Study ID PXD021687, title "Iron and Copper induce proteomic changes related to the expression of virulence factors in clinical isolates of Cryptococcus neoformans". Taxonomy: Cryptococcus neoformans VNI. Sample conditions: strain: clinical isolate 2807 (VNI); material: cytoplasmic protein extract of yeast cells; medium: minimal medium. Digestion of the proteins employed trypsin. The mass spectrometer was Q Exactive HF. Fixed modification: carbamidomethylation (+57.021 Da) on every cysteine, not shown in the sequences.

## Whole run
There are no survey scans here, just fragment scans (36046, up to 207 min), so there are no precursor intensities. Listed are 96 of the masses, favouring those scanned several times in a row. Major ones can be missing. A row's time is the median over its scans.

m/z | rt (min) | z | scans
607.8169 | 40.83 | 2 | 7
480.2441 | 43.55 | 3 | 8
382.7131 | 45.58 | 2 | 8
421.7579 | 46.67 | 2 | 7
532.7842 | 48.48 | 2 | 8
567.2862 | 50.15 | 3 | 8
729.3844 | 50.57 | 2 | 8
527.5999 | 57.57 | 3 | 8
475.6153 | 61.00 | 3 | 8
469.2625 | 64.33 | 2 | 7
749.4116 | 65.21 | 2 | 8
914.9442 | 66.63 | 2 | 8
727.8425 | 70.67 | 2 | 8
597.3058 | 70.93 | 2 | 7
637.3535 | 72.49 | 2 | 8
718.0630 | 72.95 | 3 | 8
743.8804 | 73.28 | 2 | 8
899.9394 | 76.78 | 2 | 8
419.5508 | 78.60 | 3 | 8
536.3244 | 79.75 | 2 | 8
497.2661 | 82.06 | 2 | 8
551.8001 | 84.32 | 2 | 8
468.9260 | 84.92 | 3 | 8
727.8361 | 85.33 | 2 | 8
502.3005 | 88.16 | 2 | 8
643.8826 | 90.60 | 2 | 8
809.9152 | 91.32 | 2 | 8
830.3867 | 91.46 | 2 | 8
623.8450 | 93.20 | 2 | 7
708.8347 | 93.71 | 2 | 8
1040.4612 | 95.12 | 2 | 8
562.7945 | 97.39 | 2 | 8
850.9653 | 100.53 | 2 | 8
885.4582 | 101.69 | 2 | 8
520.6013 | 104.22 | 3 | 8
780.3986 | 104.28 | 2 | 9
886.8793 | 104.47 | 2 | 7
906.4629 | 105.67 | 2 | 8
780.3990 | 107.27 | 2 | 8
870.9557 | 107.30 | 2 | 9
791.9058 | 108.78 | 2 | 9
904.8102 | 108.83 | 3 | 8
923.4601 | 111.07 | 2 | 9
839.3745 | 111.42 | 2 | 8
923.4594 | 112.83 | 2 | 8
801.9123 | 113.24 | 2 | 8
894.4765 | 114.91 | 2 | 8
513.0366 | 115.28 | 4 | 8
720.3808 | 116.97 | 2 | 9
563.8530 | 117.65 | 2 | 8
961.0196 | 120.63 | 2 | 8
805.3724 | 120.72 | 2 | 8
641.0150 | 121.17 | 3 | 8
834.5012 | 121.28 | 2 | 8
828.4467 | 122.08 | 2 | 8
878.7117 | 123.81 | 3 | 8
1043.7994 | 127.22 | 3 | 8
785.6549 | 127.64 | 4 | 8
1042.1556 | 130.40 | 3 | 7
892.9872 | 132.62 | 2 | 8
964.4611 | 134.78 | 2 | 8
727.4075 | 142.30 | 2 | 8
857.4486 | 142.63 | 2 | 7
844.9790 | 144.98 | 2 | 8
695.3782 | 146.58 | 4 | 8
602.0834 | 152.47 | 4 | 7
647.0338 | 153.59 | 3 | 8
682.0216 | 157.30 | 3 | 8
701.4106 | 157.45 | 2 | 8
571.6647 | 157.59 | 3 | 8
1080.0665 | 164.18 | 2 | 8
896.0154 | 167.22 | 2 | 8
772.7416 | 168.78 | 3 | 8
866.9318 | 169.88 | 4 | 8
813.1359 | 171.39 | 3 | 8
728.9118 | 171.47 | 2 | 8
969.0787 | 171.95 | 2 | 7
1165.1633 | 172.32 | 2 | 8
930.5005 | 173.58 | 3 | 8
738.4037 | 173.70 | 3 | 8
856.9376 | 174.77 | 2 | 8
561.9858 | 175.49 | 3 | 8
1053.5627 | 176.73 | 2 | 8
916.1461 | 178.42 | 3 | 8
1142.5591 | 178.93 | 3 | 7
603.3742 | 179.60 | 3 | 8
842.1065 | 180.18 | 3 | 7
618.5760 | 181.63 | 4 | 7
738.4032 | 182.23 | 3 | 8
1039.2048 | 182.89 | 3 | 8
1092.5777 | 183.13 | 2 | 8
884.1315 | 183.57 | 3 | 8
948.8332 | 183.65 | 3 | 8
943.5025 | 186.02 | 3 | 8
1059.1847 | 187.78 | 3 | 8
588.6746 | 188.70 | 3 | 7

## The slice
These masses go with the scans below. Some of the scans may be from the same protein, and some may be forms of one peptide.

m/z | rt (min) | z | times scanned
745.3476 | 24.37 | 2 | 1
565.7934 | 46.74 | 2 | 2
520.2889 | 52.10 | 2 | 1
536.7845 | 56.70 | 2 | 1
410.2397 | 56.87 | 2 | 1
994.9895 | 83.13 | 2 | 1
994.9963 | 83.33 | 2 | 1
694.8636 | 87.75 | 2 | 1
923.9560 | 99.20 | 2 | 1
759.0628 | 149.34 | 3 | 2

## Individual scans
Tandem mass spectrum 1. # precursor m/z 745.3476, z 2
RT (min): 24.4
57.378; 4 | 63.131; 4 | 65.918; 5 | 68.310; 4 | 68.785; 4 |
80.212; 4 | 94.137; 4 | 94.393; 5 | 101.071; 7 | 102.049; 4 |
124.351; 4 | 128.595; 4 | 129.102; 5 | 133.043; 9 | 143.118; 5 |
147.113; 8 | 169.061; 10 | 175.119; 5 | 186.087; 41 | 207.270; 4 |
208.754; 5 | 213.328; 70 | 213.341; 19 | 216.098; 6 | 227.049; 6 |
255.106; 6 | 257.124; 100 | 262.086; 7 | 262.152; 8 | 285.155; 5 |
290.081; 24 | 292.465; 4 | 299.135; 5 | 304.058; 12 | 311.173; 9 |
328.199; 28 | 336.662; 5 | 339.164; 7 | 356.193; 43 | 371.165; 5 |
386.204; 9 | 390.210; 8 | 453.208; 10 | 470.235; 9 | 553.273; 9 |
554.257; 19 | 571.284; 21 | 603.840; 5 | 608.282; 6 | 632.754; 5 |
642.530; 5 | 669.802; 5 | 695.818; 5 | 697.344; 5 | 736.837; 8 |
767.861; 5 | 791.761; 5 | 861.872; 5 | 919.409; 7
Labelled peaks:
* 257.124 = b3
* 356.193 = b4
* 186.087 = b2
* 328.199 = a4
* 571.284 = b6
* 554.257 = b6-17
* 453.208 = b5-17
* 169.061 = b2-17
* 386.204 = AVNT internal
* 553.273 = b6-18
* 470.235 = b5
* 736.837 = precursor-17^2
* 262.152 = y2
* 390.210 = y4
* 339.164 = b4-17
* 919.409 = y9
* 101.071 = immonium Q
* 216.098 = NT internal
* 608.282 = y12-18^2
* 285.155 = AVN internal
* 175.119 = y1
Candidate peptides:
#1 GQAVNTPEDSTGASR (confident, 99%)

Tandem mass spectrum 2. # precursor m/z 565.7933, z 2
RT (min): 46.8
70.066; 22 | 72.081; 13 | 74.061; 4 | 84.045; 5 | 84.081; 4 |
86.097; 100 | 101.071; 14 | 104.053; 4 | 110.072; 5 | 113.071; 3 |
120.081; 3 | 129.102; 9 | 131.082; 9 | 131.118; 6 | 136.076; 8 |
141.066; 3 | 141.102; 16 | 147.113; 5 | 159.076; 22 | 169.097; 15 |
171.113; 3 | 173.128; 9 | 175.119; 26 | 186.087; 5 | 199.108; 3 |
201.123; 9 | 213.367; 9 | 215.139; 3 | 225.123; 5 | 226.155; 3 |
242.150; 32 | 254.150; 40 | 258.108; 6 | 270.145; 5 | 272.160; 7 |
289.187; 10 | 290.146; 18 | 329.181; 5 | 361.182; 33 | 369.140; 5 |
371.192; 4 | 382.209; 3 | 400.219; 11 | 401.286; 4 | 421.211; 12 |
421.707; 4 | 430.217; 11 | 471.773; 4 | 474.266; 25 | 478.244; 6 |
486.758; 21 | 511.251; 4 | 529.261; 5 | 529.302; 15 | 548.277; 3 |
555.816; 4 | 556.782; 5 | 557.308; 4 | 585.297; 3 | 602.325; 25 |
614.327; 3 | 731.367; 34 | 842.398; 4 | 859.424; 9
Labelled peaks:
* 86.097 = immonium L/I
* 254.150 = b3-18
* 731.367 = y6
* 361.182 = y3
* 242.150 = LQ internal
* 175.119 = y1
* 474.266 = y4
* 602.325 = y5
* 159.076 = b2
* 486.758 = y8^2
* 290.146 = y2
* 101.071 = immonium Q
* 421.211 = y7-18^2
* 400.219 = b4
* 430.217 = y7^2
* 201.123 = SL internal
* 173.128 = SL-28 internal
* 131.082 = a2
* 859.424 = y7
* 272.160 = b3
* 258.108 = QE internal
* 478.244 = y8-17^2
* 529.261 = b5
* 84.045 = immonium E-18
* 329.181 = SLQ internal
* 556.782 = precursor-18^2
* 421.707 = y7-17^2
* 371.192 = LQE internal
* 511.251 = b5-18
* 842.398 = y7-17
* 141.066 = b2-18
* 382.209 = b4-18
* 585.297 = y5-17
Candidate peptides:
#1 ASLQEQLADR (confident, 99%)

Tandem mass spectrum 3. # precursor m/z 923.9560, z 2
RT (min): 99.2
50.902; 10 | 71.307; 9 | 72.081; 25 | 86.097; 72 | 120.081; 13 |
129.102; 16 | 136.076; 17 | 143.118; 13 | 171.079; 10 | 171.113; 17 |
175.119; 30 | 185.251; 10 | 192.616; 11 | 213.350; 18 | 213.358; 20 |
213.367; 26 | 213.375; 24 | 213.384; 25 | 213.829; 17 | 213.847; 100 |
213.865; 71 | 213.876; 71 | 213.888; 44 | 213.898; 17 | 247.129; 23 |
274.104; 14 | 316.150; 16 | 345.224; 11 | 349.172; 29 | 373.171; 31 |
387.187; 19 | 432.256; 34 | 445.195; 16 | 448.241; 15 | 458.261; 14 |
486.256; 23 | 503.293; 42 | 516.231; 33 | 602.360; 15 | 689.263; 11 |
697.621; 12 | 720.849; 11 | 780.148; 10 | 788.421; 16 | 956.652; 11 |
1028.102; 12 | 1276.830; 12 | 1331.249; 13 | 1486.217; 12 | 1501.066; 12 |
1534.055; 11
Labelled peaks:
* 86.097 = immonium L/I
* 503.293 = y5
* 432.256 = y4
* 373.171 = b4
* 175.119 = y1
* 72.081 = immonium V
* 486.256 = b5
* 387.187 = ASDL internal
* 171.113 = b2
* 316.150 = SDL internal
* 788.421 = y8
* 445.195 = DLSE internal
* 602.360 = y6
* 458.261 = a5
* 274.104 = ASD internal
* 143.118 = a2
* 345.224 = y3
Candidate peptides:
#1 VASDLSEDELADVASAVR (confident, 99%)

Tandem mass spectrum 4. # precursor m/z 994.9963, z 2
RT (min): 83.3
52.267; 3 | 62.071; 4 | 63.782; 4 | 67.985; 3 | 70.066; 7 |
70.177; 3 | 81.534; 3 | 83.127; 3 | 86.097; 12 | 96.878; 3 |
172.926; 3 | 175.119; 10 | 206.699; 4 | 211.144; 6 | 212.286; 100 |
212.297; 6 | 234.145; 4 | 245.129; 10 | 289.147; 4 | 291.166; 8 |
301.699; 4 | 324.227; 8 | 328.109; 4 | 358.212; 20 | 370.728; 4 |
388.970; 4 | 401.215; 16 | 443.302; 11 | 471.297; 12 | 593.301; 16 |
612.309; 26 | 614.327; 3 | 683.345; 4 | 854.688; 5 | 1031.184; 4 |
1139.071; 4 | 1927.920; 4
Labelled peaks:
* 612.309 = y5
* 358.212 = b3
* 401.215 = y3
* 471.297 = b4
* 86.097 = immonium L/I
* 443.302 = a4
* 175.119 = y1
* 245.129 = b2
* 324.227 = PLI internal
* 70.066 = immonium P
* 683.345 = y6
Candidate peptides:
#1 FPLIYEEQGQTAPNPER (probable, 90%)

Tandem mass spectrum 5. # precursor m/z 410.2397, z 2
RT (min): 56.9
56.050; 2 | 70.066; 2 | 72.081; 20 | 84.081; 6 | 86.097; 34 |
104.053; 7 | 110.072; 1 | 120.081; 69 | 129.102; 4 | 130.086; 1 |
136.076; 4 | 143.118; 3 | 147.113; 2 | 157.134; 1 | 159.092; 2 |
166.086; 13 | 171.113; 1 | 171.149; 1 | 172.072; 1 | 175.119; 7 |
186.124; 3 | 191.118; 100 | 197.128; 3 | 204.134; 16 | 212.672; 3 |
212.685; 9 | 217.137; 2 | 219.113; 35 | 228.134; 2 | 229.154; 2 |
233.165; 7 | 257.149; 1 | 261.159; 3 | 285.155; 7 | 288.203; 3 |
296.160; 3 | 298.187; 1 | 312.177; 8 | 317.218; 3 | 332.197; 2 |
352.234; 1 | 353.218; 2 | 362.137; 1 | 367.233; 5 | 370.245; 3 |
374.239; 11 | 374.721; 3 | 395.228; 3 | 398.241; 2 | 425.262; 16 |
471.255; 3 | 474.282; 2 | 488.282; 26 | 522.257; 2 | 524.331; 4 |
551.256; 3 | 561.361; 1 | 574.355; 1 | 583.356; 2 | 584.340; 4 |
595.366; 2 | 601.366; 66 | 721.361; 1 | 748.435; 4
Labelled peaks:
* 191.118 = a2
* 120.081 = immonium F
* 601.366 = y5
* 219.113 = b2
* 86.097 = immonium L/I
* 488.282 = y4
* 175.119 = y1
* 584.340 = y5-17
* 288.203 = y2
* 471.255 = y4-17
* 583.356 = y5-18
* 332.197 = b3
Candidate peptides:
#1 FALEAIR (likely, 70%)

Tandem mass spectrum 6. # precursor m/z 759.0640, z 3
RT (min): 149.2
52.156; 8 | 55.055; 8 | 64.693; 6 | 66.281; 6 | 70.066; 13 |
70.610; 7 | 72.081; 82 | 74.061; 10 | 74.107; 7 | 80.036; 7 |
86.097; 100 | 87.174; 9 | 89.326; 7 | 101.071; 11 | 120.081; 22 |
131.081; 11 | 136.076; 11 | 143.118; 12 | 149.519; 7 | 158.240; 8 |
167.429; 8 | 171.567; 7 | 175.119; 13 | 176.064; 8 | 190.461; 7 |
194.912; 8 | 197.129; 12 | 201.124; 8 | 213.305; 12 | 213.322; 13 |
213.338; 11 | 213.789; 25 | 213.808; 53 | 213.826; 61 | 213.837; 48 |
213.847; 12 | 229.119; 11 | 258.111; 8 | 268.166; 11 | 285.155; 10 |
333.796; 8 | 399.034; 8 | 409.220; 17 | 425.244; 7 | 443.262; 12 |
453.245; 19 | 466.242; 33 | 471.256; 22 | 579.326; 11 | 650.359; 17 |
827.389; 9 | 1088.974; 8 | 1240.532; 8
Labelled peaks:
* 86.097 = immonium L/I
* 72.081 = immonium V
* 466.242 = y4
* 471.256 = b5
* 453.245 = b5-18
* 650.359 = y6
* 409.220 = y3
* 70.066 = immonium P
* 175.119 = y1
* 443.262 = a5
* 579.326 = y5
* 101.071 = immonium Q
* 136.076 = immonium Y
* 285.155 = b3
Candidate peptides:
#1 VGQSVPVIDGVSAAVDMAIGYAR (probable, 90%)

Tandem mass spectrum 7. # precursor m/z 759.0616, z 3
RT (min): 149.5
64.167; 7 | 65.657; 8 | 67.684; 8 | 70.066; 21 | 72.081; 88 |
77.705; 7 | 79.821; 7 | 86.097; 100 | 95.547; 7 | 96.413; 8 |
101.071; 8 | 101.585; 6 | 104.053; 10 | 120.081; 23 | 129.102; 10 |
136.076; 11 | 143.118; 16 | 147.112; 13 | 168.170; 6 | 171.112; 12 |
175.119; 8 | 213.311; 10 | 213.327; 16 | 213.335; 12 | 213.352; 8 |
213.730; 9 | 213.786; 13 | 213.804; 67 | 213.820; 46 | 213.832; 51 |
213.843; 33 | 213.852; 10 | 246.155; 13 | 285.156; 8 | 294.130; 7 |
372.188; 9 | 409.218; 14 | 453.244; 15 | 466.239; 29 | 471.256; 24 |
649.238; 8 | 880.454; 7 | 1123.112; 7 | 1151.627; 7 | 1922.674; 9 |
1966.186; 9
Same precursor as scan 6 and at about the same time. Shared peaks include that scan's b3, b5, y1, y3 and y4.
Labelled peaks:
* 86.097 = immonium L/I
* 72.081 = immonium V
* 466.239 = y4
* 471.256 = b5
* 70.066 = immonium P
* 143.118 = AV-28 internal
* 453.244 = b5-18
* 409.218 = y3
* 246.155 = y2
* 171.112 = AV internal
* 136.076 = immonium Y
* 104.053 = immonium M
* 129.102 = a2
* 372.188 = b4
* 175.119 = y1
* 285.156 = b3
* 101.071 = immonium Q
Candidate peptides:
#1 VGQSVPVIDGVSAAVDMAIGYAR (probable, 90%)

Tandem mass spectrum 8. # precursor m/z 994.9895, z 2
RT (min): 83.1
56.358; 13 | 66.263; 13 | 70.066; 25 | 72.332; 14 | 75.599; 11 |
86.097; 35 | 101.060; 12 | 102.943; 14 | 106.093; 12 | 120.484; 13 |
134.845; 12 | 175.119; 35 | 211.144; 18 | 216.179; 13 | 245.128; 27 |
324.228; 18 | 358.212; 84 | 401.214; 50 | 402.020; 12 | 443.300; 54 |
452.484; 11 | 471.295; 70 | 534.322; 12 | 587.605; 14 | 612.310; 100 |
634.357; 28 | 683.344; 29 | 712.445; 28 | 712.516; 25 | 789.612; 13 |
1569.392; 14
Same precursor as scan 4 and at about the same time. Shared peaks include scan 4's b2, b3, b4, y1, y3, y5 and y6.
Labelled peaks:
* 612.310 = y5
* 358.212 = b3
* 471.295 = b4
* 443.300 = a4
* 401.214 = y3
* 175.119 = y1
* 86.097 = immonium L/I
* 683.344 = y6
* 634.357 = b5
* 245.128 = b2
* 70.066 = immonium P
* 324.228 = PLI internal
* 211.144 = PL internal
Candidate peptides:
#1 FPLIYEEQGQTAPNPER (confident, 98%)

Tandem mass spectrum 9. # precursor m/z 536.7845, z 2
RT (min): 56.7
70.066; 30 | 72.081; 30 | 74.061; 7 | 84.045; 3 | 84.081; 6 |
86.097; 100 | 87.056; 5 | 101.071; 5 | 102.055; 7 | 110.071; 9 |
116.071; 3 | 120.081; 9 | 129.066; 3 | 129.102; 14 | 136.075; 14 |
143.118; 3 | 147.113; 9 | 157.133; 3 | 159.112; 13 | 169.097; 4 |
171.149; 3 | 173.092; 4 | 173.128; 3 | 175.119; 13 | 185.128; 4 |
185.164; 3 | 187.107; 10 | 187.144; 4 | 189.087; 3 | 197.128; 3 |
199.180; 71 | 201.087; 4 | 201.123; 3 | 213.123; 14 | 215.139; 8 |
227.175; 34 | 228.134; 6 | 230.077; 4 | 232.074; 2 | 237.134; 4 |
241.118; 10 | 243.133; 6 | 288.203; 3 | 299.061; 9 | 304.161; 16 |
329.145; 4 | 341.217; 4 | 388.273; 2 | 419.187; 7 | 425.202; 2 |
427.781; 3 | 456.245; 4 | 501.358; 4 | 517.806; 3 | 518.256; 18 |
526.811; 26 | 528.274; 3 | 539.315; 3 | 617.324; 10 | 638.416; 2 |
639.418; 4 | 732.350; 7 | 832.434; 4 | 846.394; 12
Labelled peaks:
* 86.097 = immonium L/I
* 199.180 = a2
* 227.175 = b2
* 72.081 = immonium V
* 518.256 = y4
* 304.161 = y2
* 175.119 = y1
* 846.394 = y7
* 617.324 = y5
* 102.055 = immonium E
* 419.187 = y3
* 732.350 = y6
* 228.134 = LN internal
* 87.056 = immonium N
* 456.245 = b4
* 341.217 = b3
* 230.077 = ND internal
* 329.145 = NDV internal
* 84.045 = immonium E-18
* 528.274 = precursor-17^2
Candidate peptides:
#1 LLNDVVDER (confident, 99%)

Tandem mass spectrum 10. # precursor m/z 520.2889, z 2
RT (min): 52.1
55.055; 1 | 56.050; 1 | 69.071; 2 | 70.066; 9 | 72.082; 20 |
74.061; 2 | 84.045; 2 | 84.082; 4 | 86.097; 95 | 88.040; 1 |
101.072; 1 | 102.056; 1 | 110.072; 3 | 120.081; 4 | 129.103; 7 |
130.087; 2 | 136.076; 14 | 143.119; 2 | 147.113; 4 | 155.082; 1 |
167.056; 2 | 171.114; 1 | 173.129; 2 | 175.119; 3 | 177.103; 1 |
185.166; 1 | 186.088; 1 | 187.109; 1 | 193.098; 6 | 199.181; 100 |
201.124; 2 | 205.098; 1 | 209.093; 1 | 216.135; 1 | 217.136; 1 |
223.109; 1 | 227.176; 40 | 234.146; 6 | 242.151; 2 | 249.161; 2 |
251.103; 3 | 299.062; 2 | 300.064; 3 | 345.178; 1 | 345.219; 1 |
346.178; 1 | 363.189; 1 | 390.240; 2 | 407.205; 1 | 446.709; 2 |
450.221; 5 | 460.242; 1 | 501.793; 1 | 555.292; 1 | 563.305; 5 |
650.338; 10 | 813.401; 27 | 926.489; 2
Labelled peaks:
* 199.181 = a2
* 86.097 = immonium L/I
* 227.176 = b2
* 813.401 = y7
* 136.076 = immonium Y
* 650.338 = y6
* 129.103 = y1-18
* 234.146 = y2
* 450.221 = y4
* 563.305 = y5
* 84.082 = immonium K-17
* 147.113 = y1
* 251.103 = YS internal
* 201.124 = SL internal
* 130.087 = y1-17
* 173.129 = SL-28 internal
* 390.240 = b3
* 926.489 = y8
* 84.045 = immonium E-18
* 407.205 = y7^2
* 363.189 = y3
* 223.109 = YS-28 internal
* 102.056 = immonium E
* 216.135 = y2-18
* 345.178 = y3-18
Candidate peptides:
#1 IIYSLSESK (confident, 99%)

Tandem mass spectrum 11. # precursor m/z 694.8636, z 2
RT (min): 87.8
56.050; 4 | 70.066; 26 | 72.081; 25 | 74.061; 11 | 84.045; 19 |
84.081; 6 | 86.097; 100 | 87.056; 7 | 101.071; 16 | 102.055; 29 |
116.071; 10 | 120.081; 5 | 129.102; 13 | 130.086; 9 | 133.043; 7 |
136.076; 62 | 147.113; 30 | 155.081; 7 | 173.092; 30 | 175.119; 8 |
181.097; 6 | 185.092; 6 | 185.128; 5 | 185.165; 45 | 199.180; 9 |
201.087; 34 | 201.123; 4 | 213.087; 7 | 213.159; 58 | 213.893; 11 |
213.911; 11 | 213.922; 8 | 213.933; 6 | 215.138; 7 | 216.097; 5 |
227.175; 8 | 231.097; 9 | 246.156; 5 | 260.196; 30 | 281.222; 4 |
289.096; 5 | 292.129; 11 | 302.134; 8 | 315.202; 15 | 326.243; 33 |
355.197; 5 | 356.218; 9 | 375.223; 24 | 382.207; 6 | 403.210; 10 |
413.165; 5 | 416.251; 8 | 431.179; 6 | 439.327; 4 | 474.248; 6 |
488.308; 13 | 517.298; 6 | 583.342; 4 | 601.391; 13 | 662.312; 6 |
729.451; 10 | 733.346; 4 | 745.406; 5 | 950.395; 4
Labelled peaks:
* 86.097 = immonium L/I
* 213.159 = b2
* 185.165 = a2
* 326.243 = b3
* 70.066 = immonium P
* 72.081 = immonium V
* 403.210 = y3
* 175.119 = y1
* 133.043 = immonium C(cam)
* 474.248 = y4
* 662.312 = y6
* 431.179 = MAPM internal
* 289.096 = GCA internal
* 950.395 = y9
* 439.327 = b4
* 733.346 = y7
Candidate peptides:
#1 VIILGCAGMAPMR (confident, 99%)

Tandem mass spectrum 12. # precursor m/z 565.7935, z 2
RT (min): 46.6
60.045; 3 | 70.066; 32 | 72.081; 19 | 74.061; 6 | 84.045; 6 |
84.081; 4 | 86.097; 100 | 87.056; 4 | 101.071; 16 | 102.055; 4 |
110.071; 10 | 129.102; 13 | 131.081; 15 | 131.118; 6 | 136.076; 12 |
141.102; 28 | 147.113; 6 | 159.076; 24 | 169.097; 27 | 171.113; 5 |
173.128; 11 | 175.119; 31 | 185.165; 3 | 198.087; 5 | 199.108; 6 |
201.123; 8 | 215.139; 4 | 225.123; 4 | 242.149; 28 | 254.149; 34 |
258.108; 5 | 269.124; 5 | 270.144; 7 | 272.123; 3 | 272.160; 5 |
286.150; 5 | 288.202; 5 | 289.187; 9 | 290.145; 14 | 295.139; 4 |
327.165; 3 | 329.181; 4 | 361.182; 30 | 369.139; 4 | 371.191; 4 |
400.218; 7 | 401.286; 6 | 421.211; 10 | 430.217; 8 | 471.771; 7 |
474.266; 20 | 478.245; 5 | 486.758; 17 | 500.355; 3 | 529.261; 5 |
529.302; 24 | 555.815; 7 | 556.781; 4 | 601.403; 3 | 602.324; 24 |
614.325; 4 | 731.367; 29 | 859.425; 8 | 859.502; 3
The same precursor as scan 2 and at about the same time. Shared peaks include scan 2's y2, y3, y4, y5, y6, y7, y7^2 and y8^2.
Labelled peaks:
* 86.097 = immonium L/I
* 254.149 = b3-18
* 175.119 = y1
* 361.182 = y3
* 731.367 = y6
* 242.149 = LQ internal
* 159.076 = b2
* 602.324 = y5
* 474.266 = y4
* 486.758 = y8^2
* 101.071 = immonium Q
* 131.081 = a2
* 290.145 = y2
* 173.128 = SL-28 internal
* 421.211 = y7-18^2
* 430.217 = y7^2
* 201.123 = SL internal
* 859.425 = y7
* 400.218 = b4
* 84.045 = immonium E-18
* 272.160 = b3
* 529.261 = b5
* 258.108 = QE internal
* 478.245 = y8-17^2
* 329.181 = SLQ internal
* 102.055 = immonium E
* 371.191 = LQE internal
* 60.045 = immonium S
Candidate peptides:
#1 ASLQEQLADR (confident, 99%)
Probable second peptide in the scan: APTGSNTVLLR (2+), giving b2 169.097, b3 270.144, y2 288.202, b4 327.165, y3 401.286, y4 500.355, y5 601.403, y8 859.502

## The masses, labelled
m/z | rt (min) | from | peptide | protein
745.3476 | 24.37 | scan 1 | GQAVNTPEDSTGASR | Uncharacterized protein (J9VQW3)
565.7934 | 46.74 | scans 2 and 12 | ASLQEQLADR | Uncharacterized protein (J9VQW3)
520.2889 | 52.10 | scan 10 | IIYSLSESK | 6-phosphogluconolactonase (J9VGA0)
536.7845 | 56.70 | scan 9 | LLNDVVDER | Dihydroorotate dehydrogenase (quinone), mitochondrial (J9VIA6)
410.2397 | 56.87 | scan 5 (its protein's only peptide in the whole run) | FALEAIR (uncertain) | Vacuolar protein sorting-associated protein (J9W1I4), if the peptide is right (rests on one peptide)
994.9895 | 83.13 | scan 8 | FPLIYEEQGQTAPNPER | 6-phosphogluconolactonase (J9VGA0)
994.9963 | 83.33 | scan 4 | FPLIYEEQGQTAPNPER | 6-phosphogluconolactonase (J9VGA0)
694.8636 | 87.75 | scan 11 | VIILGCAGMAPMR | Uncharacterized protein (J9VQW3)
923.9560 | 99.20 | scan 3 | VASDLSEDELADVASAVR | Dihydroorotate dehydrogenase (quinone), mitochondrial (J9VIA6)
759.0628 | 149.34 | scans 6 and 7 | VGQSVPVIDGVSAAVDMAIGYAR | Uncharacterized protein (J9VQW3)

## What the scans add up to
- Scans 1, 2, 6, 7, 11 and 12: 4 peptides of Uncharacterized protein (CNAG_01161, J9VQW3). These scans cover residues 83-97 and 213-258 of its 276 residues.
- Scans 3 and 9: 2 peptides of Dihydroorotate dehydrogenase (quinone), mitochondrial (CNAG_02794, J9VIA6). These scans cover residues 216-224 and 240-257 of its 536 residues.
- Scans 4, 8 and 10: 2 peptides of 6-phosphogluconolactonase (CNAG_03882, J9VGA0). These scans cover residues 56-64 and 133-149 of its 375 residues.